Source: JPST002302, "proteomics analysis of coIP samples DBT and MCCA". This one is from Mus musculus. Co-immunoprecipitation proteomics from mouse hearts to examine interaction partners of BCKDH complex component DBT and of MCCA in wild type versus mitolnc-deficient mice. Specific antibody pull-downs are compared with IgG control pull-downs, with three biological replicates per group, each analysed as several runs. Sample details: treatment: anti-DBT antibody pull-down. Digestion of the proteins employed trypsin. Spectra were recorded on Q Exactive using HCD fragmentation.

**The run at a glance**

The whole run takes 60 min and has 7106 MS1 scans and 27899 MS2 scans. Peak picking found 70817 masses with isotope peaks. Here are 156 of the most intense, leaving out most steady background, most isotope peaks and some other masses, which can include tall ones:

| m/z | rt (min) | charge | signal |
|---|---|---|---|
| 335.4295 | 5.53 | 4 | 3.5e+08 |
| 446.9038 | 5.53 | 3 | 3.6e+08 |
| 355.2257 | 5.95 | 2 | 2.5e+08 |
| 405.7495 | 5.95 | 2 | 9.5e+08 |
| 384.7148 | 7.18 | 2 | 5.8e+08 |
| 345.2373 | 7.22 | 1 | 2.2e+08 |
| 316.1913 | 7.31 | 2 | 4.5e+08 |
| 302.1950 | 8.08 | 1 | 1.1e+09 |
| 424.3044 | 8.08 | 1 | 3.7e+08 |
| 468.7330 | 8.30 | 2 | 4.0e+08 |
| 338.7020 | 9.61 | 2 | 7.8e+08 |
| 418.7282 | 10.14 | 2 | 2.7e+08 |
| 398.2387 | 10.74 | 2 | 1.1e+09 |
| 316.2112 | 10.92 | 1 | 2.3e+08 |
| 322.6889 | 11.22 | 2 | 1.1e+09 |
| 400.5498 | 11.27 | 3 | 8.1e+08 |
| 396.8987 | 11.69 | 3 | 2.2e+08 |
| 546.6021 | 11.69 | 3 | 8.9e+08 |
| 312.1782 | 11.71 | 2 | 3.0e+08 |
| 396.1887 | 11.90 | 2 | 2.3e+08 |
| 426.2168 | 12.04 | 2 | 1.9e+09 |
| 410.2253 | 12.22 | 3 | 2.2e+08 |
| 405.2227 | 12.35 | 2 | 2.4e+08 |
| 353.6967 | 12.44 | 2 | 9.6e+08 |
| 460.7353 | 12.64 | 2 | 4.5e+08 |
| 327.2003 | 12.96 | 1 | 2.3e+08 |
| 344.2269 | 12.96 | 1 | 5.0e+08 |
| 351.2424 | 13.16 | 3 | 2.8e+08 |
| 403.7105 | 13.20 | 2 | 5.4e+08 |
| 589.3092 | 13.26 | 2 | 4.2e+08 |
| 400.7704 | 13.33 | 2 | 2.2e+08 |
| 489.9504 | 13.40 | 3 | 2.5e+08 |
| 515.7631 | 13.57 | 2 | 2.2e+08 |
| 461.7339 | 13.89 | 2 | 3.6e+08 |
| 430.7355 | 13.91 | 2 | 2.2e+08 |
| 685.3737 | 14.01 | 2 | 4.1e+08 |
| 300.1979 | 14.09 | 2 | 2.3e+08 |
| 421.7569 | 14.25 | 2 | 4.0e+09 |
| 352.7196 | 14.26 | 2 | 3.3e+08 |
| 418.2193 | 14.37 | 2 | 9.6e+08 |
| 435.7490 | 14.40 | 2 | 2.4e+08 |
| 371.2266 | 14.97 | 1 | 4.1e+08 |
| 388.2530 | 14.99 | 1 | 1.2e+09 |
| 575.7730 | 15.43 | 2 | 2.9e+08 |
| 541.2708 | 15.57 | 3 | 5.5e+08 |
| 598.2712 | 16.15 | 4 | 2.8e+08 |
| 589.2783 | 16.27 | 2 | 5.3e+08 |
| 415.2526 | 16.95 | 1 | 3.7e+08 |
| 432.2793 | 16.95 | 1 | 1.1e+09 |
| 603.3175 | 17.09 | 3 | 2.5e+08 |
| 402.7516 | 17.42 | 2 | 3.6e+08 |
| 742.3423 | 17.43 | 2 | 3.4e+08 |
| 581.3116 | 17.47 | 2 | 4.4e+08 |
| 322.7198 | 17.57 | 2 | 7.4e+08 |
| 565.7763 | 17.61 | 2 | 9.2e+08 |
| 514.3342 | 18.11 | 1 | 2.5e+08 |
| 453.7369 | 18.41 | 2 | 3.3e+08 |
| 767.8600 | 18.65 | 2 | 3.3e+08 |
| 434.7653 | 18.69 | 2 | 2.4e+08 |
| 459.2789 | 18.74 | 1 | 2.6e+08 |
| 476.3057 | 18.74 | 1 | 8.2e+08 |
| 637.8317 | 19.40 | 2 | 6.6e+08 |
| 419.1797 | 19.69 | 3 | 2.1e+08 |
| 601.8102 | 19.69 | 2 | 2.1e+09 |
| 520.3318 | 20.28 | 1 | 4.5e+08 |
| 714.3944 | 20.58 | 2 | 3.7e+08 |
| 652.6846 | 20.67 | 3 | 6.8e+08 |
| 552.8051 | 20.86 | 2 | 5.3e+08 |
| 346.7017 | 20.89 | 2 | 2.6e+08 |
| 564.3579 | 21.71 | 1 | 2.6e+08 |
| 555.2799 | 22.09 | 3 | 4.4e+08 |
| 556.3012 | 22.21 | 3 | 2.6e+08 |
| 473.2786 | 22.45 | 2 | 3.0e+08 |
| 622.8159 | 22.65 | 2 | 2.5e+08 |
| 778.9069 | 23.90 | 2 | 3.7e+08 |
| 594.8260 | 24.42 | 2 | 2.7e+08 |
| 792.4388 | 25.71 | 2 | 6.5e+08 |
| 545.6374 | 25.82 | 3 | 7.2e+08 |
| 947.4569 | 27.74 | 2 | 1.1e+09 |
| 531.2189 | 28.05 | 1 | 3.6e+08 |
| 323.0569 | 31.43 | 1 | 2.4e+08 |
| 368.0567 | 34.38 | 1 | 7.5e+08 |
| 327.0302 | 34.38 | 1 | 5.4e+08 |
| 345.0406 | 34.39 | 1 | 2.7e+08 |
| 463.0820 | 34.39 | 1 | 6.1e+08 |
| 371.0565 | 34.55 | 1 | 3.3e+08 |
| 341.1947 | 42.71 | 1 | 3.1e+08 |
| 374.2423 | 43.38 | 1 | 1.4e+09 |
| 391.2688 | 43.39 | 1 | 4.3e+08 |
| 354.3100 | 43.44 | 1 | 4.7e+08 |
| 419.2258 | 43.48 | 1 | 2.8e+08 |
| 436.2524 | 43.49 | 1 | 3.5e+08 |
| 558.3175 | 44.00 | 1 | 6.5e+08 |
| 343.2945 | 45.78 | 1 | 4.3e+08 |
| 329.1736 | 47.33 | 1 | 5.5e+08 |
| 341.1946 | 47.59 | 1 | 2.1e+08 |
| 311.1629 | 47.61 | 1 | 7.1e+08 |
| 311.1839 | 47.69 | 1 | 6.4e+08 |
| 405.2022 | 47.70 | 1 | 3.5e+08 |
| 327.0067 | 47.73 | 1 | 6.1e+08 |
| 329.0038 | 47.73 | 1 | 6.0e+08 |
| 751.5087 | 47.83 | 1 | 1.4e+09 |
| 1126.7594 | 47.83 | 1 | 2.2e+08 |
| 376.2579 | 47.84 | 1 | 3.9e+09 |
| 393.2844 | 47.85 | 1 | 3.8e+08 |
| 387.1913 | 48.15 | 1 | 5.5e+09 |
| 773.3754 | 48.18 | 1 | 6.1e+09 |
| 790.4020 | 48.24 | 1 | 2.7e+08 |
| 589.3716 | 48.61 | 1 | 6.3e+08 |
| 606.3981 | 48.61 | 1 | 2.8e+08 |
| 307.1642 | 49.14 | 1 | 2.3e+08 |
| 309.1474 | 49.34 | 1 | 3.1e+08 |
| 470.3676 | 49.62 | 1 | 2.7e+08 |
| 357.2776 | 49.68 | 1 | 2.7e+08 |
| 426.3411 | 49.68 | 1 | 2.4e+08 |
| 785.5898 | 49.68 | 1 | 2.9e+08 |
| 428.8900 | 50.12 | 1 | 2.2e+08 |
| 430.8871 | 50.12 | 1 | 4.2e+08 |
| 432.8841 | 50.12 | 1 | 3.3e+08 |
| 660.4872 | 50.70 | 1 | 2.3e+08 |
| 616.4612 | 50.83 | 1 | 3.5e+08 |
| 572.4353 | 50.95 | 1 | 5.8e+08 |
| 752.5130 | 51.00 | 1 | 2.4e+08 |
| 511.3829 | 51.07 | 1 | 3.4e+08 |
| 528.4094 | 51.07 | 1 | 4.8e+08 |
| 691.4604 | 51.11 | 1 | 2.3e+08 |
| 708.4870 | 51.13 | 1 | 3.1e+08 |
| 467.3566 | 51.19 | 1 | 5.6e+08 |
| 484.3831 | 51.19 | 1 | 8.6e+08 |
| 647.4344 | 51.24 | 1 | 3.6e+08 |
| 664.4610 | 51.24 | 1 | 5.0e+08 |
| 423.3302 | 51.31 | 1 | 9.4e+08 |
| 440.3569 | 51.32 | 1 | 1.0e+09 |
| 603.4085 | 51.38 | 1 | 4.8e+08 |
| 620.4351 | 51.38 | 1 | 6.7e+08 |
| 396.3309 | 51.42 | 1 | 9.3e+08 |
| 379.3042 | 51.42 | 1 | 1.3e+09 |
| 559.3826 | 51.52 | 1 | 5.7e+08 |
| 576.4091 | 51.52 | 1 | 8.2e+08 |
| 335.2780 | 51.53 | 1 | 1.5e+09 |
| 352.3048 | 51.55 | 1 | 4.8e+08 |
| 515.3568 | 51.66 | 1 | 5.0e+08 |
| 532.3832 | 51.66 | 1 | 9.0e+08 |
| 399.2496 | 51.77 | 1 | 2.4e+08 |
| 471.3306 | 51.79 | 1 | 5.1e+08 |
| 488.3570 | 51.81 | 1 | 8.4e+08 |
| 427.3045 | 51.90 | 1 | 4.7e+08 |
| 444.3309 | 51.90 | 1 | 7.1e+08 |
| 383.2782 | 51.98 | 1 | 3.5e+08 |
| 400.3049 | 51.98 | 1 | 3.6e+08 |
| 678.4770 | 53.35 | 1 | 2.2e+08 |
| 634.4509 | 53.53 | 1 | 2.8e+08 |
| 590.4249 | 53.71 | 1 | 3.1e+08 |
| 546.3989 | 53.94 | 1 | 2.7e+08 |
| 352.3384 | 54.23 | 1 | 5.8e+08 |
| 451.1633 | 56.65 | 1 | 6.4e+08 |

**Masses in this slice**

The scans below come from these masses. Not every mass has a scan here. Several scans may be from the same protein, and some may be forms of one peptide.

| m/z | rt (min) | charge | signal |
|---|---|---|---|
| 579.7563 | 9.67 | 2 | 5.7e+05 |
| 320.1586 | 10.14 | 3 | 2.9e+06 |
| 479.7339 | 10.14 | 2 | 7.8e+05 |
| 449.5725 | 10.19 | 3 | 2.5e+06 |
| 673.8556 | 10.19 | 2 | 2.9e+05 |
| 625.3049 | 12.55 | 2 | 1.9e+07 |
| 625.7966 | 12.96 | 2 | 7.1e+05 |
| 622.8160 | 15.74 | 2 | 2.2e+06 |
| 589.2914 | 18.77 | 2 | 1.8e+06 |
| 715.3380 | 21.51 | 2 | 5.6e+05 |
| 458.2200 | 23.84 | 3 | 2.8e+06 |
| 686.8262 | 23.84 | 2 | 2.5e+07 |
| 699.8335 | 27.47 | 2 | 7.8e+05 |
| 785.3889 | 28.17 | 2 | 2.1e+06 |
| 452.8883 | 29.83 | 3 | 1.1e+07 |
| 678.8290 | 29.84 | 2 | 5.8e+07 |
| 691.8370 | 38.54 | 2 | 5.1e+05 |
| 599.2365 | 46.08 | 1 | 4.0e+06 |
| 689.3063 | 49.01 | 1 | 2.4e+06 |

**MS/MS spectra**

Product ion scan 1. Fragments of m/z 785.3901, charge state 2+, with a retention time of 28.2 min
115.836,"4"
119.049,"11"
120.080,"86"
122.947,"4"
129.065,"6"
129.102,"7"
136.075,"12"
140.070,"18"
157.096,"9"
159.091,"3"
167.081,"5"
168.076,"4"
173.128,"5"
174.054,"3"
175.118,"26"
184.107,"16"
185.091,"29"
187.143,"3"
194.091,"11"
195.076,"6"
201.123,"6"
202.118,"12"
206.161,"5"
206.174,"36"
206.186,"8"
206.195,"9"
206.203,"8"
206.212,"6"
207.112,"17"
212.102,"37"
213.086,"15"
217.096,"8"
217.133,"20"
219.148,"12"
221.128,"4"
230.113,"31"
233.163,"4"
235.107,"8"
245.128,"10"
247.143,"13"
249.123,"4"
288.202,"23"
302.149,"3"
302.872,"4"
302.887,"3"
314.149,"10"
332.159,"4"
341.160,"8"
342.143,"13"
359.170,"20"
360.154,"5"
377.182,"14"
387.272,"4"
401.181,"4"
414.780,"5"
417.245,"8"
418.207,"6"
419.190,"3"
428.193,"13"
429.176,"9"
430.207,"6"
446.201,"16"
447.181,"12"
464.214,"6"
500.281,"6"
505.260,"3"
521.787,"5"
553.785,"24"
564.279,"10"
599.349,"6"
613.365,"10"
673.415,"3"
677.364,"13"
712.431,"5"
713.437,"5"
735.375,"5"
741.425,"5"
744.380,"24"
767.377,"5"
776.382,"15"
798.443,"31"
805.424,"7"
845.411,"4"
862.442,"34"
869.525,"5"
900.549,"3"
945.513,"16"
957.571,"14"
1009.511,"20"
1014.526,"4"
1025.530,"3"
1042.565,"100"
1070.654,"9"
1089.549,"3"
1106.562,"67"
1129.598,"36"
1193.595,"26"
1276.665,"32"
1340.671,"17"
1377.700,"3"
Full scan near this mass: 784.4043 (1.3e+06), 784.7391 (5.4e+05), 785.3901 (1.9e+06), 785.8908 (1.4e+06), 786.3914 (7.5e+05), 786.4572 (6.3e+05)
What each peak is: immonium F 120.08, SP-CO internal 157.10, SP-H2O internal 167.08, y1+ 175.12, SP internal 185.09, a2+ 202.12, FS-CO internal 207.11, b2-H2O+ 212.10, b2-NH3+ 213.09, FS-H2O internal 217.10, PF-CO internal 217.13, TF-CO internal 221.13, b2+ 230.11, FS internal 235.11, PF internal 245.13, TF internal 249.12, y2+ 288.20, PFG internal 302.15, FSP-H2O internal 314.15, FSP internal 332.16, b3-H2O+ 359.17, b3-NH3+ 360.15, b3+ 377.18, y3+ 417.25, PFGQ internal 430.21, b4-H2O+ 446.20, b4-NH3+ 447.18, b4+ 464.21, y4-CH4SO+ 500.28, y8++ 505.26, y9-CH4SO++ 521.79, y9++ 553.79, y4+ 564.28, y5-CH4SO+ 613.37, y5+ 677.36, y6-CH4SO+ 741.43, parent-H2O++ 776.38, y7-CH4SO+ 798.44, y6+ 805.42, y7-NH3+ 845.41, y7+ 862.44, y8-CH4SO+ 945.51, y8+ 1009.51, y9-CH4SO+ 1042.57, y9+ 1106.56, y10-CH4SO+ 1129.60, y10+ 1193.60, y11-CH4SO+ 1276.67, y11+ 1340.67
ID: QTFSPFGQIM[Oxidation]EIR, 99%
Source protein: Nucleolysin TIAR (Tial1, P70318) (or a close relative)

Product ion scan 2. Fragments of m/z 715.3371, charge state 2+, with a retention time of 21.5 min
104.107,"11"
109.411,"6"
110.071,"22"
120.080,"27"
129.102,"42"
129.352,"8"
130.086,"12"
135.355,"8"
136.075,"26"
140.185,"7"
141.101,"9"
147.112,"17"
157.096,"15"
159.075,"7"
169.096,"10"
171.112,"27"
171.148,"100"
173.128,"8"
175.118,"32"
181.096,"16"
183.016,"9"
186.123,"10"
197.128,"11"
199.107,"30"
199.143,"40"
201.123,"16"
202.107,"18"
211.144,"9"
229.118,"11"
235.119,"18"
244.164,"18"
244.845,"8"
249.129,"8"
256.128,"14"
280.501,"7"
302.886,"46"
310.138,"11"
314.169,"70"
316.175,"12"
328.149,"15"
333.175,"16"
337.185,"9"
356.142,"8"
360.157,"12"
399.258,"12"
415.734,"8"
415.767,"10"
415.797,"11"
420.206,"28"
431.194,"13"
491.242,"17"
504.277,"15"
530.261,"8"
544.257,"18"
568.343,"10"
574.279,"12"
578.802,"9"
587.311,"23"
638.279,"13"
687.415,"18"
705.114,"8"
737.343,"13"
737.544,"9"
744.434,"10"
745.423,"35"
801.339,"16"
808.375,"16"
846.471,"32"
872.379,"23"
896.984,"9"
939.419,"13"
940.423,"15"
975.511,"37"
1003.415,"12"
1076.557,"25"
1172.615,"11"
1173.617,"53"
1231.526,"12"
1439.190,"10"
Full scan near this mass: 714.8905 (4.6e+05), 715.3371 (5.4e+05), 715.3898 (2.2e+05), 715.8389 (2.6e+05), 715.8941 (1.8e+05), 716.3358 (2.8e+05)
What each peak is: immonium Y 136.08, a2+ 171.15, b2+ 199.14, b3+ 314.17, y2+ 333.18, DLM internal 360.16, y3+ 420.21, DLMA internal 431.19, y4+ 491.24, y5-CH4SO+ 574.28, y5+ 638.28, y6-CH4SO+ 737.34, y6+ 801.34, y7-CH4SO+ 808.38, y7+ 872.38, b8+ 939.42, b8+ 13C 940.42, y8+ 1003.42, y10+ 1231.53
ID: VVDLMAYM[Oxidation]ASK[Carbamidomethyl]E, 75%; none of these, 25%
Source protein: Glyceraldehyde-3-phosphate dehydrogenase (Gapdh, P16858), if the peptide is right

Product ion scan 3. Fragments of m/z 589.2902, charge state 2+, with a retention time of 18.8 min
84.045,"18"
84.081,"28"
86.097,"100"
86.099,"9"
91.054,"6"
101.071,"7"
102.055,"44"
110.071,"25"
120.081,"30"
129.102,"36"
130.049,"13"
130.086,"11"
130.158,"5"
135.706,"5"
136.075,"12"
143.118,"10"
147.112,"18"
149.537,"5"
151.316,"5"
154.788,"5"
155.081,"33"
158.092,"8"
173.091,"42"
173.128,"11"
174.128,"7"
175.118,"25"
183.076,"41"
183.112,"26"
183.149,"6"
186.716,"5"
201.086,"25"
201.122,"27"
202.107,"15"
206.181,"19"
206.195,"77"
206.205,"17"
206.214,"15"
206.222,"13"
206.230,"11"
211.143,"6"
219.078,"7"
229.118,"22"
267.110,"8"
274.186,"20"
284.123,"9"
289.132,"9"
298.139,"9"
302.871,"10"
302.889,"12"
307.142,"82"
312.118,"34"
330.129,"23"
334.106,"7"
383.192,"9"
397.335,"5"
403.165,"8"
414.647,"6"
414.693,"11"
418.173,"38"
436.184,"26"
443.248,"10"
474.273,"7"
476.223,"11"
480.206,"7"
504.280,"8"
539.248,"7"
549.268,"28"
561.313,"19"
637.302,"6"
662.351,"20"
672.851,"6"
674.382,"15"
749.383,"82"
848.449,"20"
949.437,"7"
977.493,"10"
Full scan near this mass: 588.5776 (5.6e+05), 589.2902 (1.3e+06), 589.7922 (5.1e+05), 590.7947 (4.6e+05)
What each peak is: immonium E-H2O 84.05, immonium K-NH3 84.08, immonium L/I 86.10, a1+ 102.06, y1-H2O+ 129.10, y1-NH3+ 130.09, y1+ 147.11, a2+ 173.09, SL-CO internal 173.13, b2-H2O+ 183.08, SL-H2O internal 183.11, b2+ 201.09, SL internal 201.12, EV internal 229.12, y2-H2O+ 289.13, y2+ 307.14, b3-H2O+ 312.12, b3+ 330.13, LEC[Carbamidomethyl] internal 403.17, y3-H2O+ 418.17, y3+ 436.18, SLLE internal 443.25, y4+ 549.27, y5+ 662.35, y6+ 749.38, y7+ 848.45, y8+ 977.49
ID: EAEVSLLEC[Carbamidomethyl]K, 99%
Source protein: E3 ubiquitin-protein ligase NHLRC1 (Nhlrc1, Q8BR37)

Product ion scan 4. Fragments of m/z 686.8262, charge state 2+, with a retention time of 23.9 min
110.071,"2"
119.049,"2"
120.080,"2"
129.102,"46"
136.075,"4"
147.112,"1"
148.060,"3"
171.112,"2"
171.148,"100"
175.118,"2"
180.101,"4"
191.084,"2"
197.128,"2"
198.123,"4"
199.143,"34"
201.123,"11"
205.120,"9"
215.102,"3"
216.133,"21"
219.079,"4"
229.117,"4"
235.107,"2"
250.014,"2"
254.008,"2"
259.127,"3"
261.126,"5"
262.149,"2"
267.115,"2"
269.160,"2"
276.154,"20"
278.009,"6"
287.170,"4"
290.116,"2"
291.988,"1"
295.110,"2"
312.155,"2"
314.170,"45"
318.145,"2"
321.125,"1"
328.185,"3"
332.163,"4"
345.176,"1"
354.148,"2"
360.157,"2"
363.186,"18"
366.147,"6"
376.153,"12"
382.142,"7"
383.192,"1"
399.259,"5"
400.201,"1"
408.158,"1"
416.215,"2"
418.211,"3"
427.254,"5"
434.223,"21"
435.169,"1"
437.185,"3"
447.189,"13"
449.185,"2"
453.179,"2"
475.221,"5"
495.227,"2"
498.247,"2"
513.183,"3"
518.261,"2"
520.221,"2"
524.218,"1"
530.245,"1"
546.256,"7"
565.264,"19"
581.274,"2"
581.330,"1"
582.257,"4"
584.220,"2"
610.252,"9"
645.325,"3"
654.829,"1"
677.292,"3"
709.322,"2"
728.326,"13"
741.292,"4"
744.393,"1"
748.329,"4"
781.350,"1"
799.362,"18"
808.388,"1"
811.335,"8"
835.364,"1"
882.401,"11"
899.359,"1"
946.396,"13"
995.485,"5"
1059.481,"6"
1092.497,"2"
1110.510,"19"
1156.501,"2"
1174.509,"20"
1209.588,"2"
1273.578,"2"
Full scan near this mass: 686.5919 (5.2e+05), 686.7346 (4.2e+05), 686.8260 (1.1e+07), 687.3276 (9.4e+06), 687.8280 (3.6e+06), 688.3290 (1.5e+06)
What each peak is: immonium Y 136.08, y1+ 148.06, a2+ 171.15, M[Oxidation]A-CO internal 191.08, SK-H2O internal 198.12, b2+ 199.14, DL-CO internal 201.12, VD internal 215.10, SK internal 216.13, M[Oxidation]A internal 219.08, DL internal 229.12, AY internal 235.11, y2-NH3+ 259.13, LM[Oxidation] internal 261.13, YM-CO internal 267.12, ASK-H2O internal 269.16, y2+ 276.15, ASK internal 287.17, MAS internal 290.12, YM internal 295.11, b3+ 314.17, VDL internal 328.19, LM[Oxidation]A internal 332.16, y3-H2O+ 345.18, y3+ 363.19, AYM internal 366.15, DLM[Oxidation] internal 376.15, M[Oxidation]AY internal 382.14, a4+ 399.26, y4-H2O+ 416.22, MASK internal 418.21, b4+ 427.25, y4+ 434.22, AYMA internal 437.19, DLM[Oxidation]A internal 447.19, YMAS internal 453.18, VDLM[Oxidation] internal 475.22, LM[Oxidation]AY internal 495.23, y9-CH4SO++ 498.25, M[Oxidation]AYM internal 513.18, y9++ 530.25, y5+ 565.26, b6-CH4SO+ 581.33, b6+ 645.33, parent-CH4SO++ 654.83, y6+ 728.33, b7-CH4SO+ 744.39, y7-H2O+ 781.35, y7+ 799.36, b7+ 808.39, y8-CH4SO+ 882.40, y8+ 946.40, y9-CH4SO+ 995.49, y9+ 1059.48, y10-CH4SO+ 1110.51, y10-H2O+ 1156.50, y10+ 1174.51, y11+ 1273.58
ID: VVDLM[Oxidation]AYMASKE, 99%
Source protein: Glyceraldehyde-3-phosphate dehydrogenase (Gapdh, P16858)

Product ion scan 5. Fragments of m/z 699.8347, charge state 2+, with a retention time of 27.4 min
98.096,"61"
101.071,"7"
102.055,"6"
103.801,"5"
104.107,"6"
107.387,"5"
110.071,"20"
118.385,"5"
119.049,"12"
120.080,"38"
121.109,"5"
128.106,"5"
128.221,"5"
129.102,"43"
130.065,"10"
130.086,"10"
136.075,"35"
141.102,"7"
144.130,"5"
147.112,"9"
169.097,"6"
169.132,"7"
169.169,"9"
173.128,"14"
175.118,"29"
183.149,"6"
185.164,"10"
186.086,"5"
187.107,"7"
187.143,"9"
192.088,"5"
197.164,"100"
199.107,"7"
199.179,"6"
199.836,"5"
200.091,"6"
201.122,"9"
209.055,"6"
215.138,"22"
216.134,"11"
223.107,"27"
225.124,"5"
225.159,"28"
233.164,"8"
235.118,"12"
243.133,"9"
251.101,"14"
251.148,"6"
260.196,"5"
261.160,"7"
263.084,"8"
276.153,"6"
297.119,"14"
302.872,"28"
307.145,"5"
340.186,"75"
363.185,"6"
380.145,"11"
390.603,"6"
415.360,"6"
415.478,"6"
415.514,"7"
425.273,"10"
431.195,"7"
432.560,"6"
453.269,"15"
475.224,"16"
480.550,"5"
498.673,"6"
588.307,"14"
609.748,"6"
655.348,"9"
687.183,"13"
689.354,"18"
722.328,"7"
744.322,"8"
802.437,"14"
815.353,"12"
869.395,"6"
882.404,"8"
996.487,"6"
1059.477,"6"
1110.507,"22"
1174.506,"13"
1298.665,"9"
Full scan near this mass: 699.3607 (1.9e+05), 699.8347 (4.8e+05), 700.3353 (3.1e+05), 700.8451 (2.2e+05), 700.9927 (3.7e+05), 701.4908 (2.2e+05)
Against scan 4, the neutral mass is about 26.02 Da heavier. Recurring here: that scan's y2+, y3+, y9+ and y10+. Moved by the same mass: scan 4's b2+ to 225.16, b3+ to 340.19, b4+ to 453.27.
What each peak is: a1+ 98.10, immonium E 102.06, immonium Y 136.08, a2+ 197.16, b2+ 225.16, y2+ 276.15, b3+ 340.19, y3+ 363.19, a4+ 425.27, DLMA internal 431.20, b4+ 453.27, b6+ 655.35, y6+ 744.32, y7+ 815.35, y8-CH4SO+ 882.40, y9+ 1059.48, y10-CH4SO+ 1110.51, y10+ 1174.51
ID: [Delta:H(2)C(2)]-VVDLMAYM[Oxidation]ASKE, 85%; none of these, 15%
Source protein: Glyceraldehyde-3-phosphate dehydrogenase (Gapdh, P16858)

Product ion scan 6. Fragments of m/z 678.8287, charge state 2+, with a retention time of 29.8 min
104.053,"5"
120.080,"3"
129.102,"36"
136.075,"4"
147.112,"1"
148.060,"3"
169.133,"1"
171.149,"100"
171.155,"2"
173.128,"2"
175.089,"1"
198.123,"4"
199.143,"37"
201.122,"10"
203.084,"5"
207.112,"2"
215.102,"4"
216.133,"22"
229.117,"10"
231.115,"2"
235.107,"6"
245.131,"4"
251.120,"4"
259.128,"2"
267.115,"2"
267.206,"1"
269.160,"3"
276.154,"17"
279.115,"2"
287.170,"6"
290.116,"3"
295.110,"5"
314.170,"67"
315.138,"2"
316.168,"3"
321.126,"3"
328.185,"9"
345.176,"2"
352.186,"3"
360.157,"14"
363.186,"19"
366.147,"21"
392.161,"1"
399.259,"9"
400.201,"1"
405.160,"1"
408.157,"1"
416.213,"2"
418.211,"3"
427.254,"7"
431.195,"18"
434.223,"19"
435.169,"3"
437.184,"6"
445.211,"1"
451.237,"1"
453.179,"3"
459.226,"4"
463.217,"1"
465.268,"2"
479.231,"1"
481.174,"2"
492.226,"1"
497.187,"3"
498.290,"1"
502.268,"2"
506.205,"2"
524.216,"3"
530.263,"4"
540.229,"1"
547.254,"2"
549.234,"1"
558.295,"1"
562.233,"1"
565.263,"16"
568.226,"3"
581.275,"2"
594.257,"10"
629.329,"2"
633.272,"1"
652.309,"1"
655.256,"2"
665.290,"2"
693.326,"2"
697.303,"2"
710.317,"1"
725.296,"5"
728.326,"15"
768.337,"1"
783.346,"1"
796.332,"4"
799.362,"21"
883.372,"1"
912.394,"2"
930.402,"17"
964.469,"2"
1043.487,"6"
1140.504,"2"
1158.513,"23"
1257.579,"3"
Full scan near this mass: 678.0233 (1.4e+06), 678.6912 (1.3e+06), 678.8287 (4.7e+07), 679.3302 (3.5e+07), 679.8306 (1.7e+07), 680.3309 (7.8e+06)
Against scan 4, this peptide measures about 15.99 Da lighter. Shared peaks include that scan's b4+, y1+, y2+, y3+, y4+, y5+, y6+ and y7+. Shifted by that mass: scan 4's b6+ to 629.33, y8+ to 930.40, y9+ to 1043.49, y10+ to 1158.51, y11+ to 1257.58.
What each peak is: immonium M 104.05, immonium Y 136.08, y1+ 148.06, a2+ 171.15, MA-CO internal 175.09, SK-H2O internal 198.12, b2+ 199.14, DL-CO internal 201.12, MA internal 203.08, AY-CO internal 207.11, VD internal 215.10, SK internal 216.13, DL internal 229.12, AY internal 235.11, LM internal 245.13, y2-NH3+ 259.13, YM-CO internal 267.12, ASK-H2O internal 269.16, y2+ 276.15, ASK internal 287.17, MAS internal 290.12, YM internal 295.11, b3+ 314.17, LMA internal 316.17, VDL internal 328.19, y3-H2O+ 345.18, DLM internal 360.16, y3+ 363.19, MAY internal 366.15, a4+ 399.26, y4-H2O+ 416.21, MASK internal 418.21, b4+ 427.25, DLMA internal 431.20, y4+ 434.22, AYMA internal 437.18, YMAS internal 453.18, VDLM internal 459.23, LMAY internal 479.23, MAYM internal 497.19, y5-H2O+ 547.25, b5+ 558.30, y5+ 565.26, b6+ 629.33, y6-H2O+ 710.32, y6+ 728.33, y7+ 799.36, y8-H2O+ 912.39, y8+ 930.40, y9+ 1043.49, y10-H2O+ 1140.50, y10+ 1158.51, y11+ 1257.58
ID: VVDLMAYMASKE, 99%
Source protein: Glyceraldehyde-3-phosphate dehydrogenase (Gapdh, P16858)

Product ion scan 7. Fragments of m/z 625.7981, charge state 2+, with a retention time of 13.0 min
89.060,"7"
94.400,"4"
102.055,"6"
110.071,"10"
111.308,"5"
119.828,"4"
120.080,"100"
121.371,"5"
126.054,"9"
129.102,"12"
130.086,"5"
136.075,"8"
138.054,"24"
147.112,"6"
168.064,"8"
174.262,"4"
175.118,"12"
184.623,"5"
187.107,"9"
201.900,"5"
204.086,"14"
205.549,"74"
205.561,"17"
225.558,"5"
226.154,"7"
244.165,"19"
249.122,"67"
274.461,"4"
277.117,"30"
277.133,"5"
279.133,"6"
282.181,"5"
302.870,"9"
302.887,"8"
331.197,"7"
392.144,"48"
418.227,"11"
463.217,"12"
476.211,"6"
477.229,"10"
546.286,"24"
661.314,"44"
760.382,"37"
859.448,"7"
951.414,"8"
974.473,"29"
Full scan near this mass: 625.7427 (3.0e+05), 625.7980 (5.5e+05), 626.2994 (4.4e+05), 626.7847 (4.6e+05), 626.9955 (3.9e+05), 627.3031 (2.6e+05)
What each peak is: immonium E 102.06, immonium F 120.08, y1-H2O+ 129.10, y1-NH3+ 130.09, y1+ 147.11, y2-H2O+ 226.15, y2+ 244.17, a2+ 249.12, b2+ 277.12, y3+ 331.20, b3+ 392.14, y4+ 418.23, y5+ 546.29, y6+ 661.31, y7+ 760.38, y8+ 859.45, y9+ 974.47
ID: FEDVVN[Deamidated]QSSPK, 95%
Source protein: Nucleolysin TIAR (Tial1, P70318)

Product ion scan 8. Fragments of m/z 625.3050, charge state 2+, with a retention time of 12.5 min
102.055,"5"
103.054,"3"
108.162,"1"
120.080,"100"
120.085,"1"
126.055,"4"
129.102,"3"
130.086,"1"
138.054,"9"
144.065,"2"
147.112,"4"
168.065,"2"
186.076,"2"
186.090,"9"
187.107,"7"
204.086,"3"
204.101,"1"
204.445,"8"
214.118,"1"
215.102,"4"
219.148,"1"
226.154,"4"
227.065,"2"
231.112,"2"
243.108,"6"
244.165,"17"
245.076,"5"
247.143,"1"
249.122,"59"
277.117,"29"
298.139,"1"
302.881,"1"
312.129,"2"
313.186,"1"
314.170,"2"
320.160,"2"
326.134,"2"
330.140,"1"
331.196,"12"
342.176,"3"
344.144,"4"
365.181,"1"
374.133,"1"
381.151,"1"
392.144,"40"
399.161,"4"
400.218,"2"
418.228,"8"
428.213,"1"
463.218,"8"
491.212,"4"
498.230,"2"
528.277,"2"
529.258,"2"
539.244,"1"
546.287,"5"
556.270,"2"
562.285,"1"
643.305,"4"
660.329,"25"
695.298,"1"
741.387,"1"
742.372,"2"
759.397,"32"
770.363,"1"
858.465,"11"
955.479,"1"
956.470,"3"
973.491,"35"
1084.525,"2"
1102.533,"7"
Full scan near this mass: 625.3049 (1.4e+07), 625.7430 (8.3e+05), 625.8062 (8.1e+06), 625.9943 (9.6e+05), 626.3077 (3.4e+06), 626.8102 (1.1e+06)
Against scan 7, this peptide measures about 0.99 Da lighter. The peaks in common include that scan's b2+, b3+, y1+, y2+, y3+, y4+ and y5+. Moved by the same mass: scan 7's y6+ to 660.33, y7+ to 759.40, y8+ to 858.47, y9+ to 973.49.
What each peak is: immonium E 102.06, immonium F 120.08, y1-H2O+ 129.10, y1-NH3+ 130.09, y1+ 147.11, DV-CO internal 187.11, VN internal 214.12, DV internal 215.10, y2-H2O+ 226.15, ED-H2O internal 227.07, NQ internal 243.11, y2+ 244.17, ED internal 245.08, a2+ 249.12, b2+ 277.12, NQS-H2O internal 312.13, y3-H2O+ 313.19, y3-NH3+ 314.17, EDV-H2O internal 326.13, NQS internal 330.14, y3+ 331.20, VNQ internal 342.18, EDV internal 344.14, b3-H2O+ 374.13, b3+ 392.14, y4-H2O+ 400.22, y4+ 418.23, DVVN internal 428.21, a4+ 463.22, b4+ 491.21, y5-H2O+ 528.28, y5-NH3+ 529.26, y5+ 546.29, y6-NH3+ 643.31, y6+ 660.33, y7-H2O+ 741.39, y7-NH3+ 742.37, y7+ 759.40, y8+ 858.47, y9-H2O+ 955.48, y9-NH3+ 956.47, y9+ 973.49, y10-H2O+ 1084.53, y10+ 1102.53
ID: FEDVVNQSSPK, 99%
Source protein: Nucleolysin TIAR (Tial1, P70318)

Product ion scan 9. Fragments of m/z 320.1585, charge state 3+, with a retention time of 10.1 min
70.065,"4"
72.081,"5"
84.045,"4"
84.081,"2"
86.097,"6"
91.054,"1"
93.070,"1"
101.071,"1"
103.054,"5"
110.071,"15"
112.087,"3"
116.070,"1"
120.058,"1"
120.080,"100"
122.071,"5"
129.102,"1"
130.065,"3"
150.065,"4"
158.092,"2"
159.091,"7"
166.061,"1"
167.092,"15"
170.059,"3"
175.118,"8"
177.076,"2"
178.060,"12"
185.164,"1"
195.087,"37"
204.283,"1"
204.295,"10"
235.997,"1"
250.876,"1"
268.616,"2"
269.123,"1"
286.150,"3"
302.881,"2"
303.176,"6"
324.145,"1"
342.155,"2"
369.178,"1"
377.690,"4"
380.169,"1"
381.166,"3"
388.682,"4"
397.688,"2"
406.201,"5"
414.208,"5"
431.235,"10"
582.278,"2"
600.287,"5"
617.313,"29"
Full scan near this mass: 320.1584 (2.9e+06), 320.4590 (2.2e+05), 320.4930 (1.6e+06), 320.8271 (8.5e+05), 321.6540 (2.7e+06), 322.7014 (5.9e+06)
What each peak is: immonium Q-NH3 84.05, immonium Q 101.07, immonium H 110.07, immonium R-NH3 112.09, immonium F 120.08, y1-NH3+ 158.09, immonium W 159.09, GH-CO internal 167.09, y1+ 175.12, GH internal 195.09, y2-NH3+ 286.15, y2+ 303.18, b3-H2O+ 324.15, b3+ 342.16, y5-NH3++ 369.18, y5++ 377.69, GHW internal 381.17, y6-NH3++ 397.69, y6++ 406.20, y3-NH3+ 414.21, y3+ 431.24, y4-NH3+ 600.29, y4+ 617.31
ID: FGHWQQR, 99%
Source protein: E3 ubiquitin-protein ligase NHLRC1 (Nhlrc1, Q8BR37)

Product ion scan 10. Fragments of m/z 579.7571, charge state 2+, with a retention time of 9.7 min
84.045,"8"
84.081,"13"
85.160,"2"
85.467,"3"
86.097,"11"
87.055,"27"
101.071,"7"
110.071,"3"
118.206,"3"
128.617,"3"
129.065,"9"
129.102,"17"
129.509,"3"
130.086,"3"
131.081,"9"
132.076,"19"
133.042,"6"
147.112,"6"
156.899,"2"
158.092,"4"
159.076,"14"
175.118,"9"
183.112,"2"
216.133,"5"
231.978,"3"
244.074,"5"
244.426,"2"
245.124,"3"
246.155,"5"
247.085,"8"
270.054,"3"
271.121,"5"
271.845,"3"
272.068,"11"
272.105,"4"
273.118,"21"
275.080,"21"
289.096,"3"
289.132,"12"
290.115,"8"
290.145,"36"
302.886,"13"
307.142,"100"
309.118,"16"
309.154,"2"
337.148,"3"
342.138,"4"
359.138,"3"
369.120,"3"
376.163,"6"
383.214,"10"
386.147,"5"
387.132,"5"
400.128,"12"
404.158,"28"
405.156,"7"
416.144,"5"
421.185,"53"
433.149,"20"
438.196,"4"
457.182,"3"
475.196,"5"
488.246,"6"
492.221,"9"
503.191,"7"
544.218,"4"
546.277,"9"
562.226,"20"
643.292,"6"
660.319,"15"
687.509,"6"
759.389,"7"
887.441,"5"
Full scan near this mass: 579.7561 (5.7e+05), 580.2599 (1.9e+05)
What each peak is: a1+ 84.05, immonium N 87.06, immonium Q 101.07, immonium H 110.07, immonium C(cam) 133.04, y1-NH3+ 158.09, y1+ 175.12, a2+ 244.07, y2+ 246.16, b2+ 272.07, y3+ 383.21, b3+ 400.13, b7++ 457.18, y4+ 546.28, y5-NH3+ 643.29, y5+ 660.32, y6+ 759.39, y7+ 887.44
ID: [Gln->pyro-Glu]-QC[Carbamidomethyl]QVNYHAR, 99%
Source protein: Mitochondrial outer membrane protein SLC25A46 (Slc25a46, Q9CQS4)

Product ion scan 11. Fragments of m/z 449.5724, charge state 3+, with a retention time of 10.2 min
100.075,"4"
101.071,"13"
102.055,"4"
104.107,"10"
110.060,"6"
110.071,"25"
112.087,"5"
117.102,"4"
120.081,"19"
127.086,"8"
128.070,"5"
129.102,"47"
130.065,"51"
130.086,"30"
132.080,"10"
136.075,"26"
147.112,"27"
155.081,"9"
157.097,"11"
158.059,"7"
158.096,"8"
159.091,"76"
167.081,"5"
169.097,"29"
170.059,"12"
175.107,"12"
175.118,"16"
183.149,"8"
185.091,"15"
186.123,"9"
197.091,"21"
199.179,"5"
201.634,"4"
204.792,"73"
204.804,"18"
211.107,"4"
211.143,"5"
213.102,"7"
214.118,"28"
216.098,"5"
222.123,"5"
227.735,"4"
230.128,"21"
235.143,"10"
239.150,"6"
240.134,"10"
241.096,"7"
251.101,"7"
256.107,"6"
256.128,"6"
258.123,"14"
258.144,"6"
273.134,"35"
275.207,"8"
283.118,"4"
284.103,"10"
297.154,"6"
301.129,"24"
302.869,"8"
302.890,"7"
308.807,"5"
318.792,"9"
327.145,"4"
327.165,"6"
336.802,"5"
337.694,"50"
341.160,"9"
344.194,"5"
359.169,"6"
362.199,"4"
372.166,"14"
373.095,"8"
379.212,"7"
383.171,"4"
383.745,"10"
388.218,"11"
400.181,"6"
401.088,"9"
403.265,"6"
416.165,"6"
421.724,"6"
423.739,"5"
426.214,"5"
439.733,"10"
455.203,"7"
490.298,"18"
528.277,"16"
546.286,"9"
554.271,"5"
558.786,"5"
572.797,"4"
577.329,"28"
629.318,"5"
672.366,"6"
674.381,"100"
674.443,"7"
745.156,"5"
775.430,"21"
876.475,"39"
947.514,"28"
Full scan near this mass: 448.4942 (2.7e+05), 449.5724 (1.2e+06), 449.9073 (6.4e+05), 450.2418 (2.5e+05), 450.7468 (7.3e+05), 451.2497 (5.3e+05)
What each peak is: immonium Q 101.07, y1-H2O+ 129.10, y1-NH3+ 130.09, y1+ 147.11, immonium W 159.09, a2+ 186.12, b2-NH3+ 197.09, b2+ 214.12, y2+ 275.21, y6++ 337.69, WAT-H2O internal 341.16, SQK internal 344.19, WAT internal 359.17, NWA internal 372.17, y7-H2O++ 379.21, b3-NH3+ 383.17, y7++ 388.22, PSSQ internal 400.18, y3+ 403.27, y4+ 490.30, PSSQK internal 528.28, b5-H2O+ 554.27, y10-NH3++ 558.79, y5+ 577.33, y6+ 674.38, y7+ 775.43, y8+ 876.48, y9+ 947.51
ID: VNWATTPSSQKK, 99%
Source protein: Nucleolysin TIAR (Tial1, P70318) (or a close relative)

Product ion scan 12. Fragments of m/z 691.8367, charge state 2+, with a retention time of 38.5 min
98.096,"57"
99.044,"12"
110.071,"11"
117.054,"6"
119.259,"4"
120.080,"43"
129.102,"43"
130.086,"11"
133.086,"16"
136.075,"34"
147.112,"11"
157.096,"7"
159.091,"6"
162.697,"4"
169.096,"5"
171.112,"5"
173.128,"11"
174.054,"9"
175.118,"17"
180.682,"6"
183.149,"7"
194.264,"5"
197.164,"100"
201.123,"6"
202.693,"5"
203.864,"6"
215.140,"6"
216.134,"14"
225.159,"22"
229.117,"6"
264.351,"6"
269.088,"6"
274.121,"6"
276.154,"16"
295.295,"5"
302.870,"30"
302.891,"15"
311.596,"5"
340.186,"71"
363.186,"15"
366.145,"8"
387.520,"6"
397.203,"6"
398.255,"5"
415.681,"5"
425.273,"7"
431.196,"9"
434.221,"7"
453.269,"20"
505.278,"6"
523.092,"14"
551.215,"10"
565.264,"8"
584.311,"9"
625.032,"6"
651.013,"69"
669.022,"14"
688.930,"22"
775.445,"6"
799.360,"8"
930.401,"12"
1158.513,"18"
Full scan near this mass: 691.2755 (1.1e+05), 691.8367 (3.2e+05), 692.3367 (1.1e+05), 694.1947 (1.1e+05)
Compared with scan 5, this peptide measures about 16.00 Da lighter. Shared peaks include that scan's b2+, b3+, b4+, y2+ and y3+. Shifted by that mass: scan 5's y7+ to 799.36, y10+ to 1158.51.
What each peak is: a1+ 98.10, immonium Y 136.08, a2+ 197.16, DL-CO internal 201.12, SK internal 216.13, b2+ 225.16, DL internal 229.12, y2+ 276.15, b3+ 340.19, y3+ 363.19, MAY internal 366.15, a4+ 425.27, DLMA internal 431.20, y4+ 434.22, b4+ 453.27, y5+ 565.26, b5+ 584.31, y7+ 799.36, y8+ 930.40, y10+ 1158.51
ID: [Delta:H(2)C(2)]-VVDLMAYMASKE, 85%; none of these, 15%
Source protein: Glyceraldehyde-3-phosphate dehydrogenase (Gapdh, P16858)

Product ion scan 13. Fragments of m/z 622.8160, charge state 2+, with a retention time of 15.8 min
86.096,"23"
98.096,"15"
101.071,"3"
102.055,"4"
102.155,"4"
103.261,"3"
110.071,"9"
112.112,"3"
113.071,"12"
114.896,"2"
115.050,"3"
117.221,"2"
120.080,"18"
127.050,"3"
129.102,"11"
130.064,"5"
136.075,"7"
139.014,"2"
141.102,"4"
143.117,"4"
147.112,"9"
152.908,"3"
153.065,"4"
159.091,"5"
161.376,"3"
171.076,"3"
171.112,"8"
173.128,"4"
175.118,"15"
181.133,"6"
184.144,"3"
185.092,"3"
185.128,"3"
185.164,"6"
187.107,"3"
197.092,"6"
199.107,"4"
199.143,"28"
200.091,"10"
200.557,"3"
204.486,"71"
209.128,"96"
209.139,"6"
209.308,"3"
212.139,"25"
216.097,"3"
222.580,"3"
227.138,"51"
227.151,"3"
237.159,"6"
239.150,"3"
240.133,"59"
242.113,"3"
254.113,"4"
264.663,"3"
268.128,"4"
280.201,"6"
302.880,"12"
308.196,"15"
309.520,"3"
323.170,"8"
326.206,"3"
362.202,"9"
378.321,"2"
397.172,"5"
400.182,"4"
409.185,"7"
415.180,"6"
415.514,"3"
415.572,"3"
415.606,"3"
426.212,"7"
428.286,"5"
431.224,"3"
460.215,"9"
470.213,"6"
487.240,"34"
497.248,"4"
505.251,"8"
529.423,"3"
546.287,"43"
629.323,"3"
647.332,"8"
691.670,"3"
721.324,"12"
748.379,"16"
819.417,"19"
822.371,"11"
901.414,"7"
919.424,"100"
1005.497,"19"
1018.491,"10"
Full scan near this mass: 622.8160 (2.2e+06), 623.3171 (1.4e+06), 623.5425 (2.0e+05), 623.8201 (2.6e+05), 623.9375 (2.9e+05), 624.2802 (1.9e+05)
What each peak is: a1+ 98.10, immonium Q 101.07, y1-H2O+ 129.10, y1+ 147.11, immonium W 159.09, a2+ 212.14, b2+ 240.13, y3+ 362.20, PSSQ internal 400.18, b3-NH3+ 409.19, b3+ 426.21, y4-H2O+ 431.22, WATT internal 460.22, b4+ 497.25, y5+ 546.29, y6-H2O+ 629.32, y6+ 647.33, y7+ 748.38, y8+ 819.42, y9+ 1005.50
ID: [Delta:H(2)C(2)]-VNWATTPSSQK, 80%; none of these, 20%
Source protein: Nucleolysin TIAR (Tial1, P70318) (or a close relative), if the peptide is right

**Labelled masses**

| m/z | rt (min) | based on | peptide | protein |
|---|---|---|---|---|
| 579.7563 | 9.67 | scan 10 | [Gln->pyro-Glu]-QC[Carbamidomethyl]QVNYHAR | Slc25a46 |
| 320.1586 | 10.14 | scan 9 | FGHWQQR | Nhlrc1 |
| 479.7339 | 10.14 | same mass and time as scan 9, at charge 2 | FGHWQQR | Nhlrc1 |
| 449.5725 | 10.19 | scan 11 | VNWATTPSSQKK | Tial1 (or a close relative) |
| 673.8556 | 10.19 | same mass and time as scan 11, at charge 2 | VNWATTPSSQKK | Tial1 (or a close relative) |
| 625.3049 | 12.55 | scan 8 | FEDVVNQSSPK | Tial1 |
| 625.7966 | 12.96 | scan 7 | FEDVVN[Deamidated]QSSPK | Tial1 |
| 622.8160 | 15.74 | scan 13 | [Delta:H(2)C(2)]-VNWATTPSSQK (uncertain) | Tial1 (or a close relative), if the peptide is right |
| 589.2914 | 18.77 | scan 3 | EAEVSLLEC[Carbamidomethyl]K | Nhlrc1 |
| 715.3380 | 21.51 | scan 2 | VVDLMAYM[Oxidation]ASK[Carbamidomethyl]E (uncertain) | Gapdh, if the peptide is right |
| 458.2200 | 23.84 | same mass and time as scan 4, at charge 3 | VVDLM[Oxidation]AYMASKE | Gapdh |
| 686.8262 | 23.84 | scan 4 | VVDLM[Oxidation]AYMASKE | Gapdh |
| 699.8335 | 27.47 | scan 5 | [Delta:H(2)C(2)]-VVDLMAYM[Oxidation]ASKE | Gapdh |
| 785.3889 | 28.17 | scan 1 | QTFSPFGQIM[Oxidation]EIR | Tial1 (or a close relative) |
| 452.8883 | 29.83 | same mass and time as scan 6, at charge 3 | VVDLMAYMASKE | Gapdh |
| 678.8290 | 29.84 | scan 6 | VVDLMAYMASKE | Gapdh |
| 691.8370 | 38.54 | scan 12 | [Delta:H(2)C(2)]-VVDLMAYMASKE | Gapdh |
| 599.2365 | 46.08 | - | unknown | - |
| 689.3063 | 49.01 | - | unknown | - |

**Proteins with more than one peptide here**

- Scans 1, 7, 8 and 11: 3 peptides of Nucleolysin TIAR (Tial1, P70318). These scans cover residues 97-108, 210-220 and 240-252 of its 392 residues. 2 of the peptides could also come from a close relative. Scan 13 may belong here too.
- Scans 3 and 9: 2 peptides of E3 ubiquitin-protein ligase NHLRC1 (Nhlrc1, Q8BR37). These scans cover residues 20-29 and 35-41 of its 401 residues.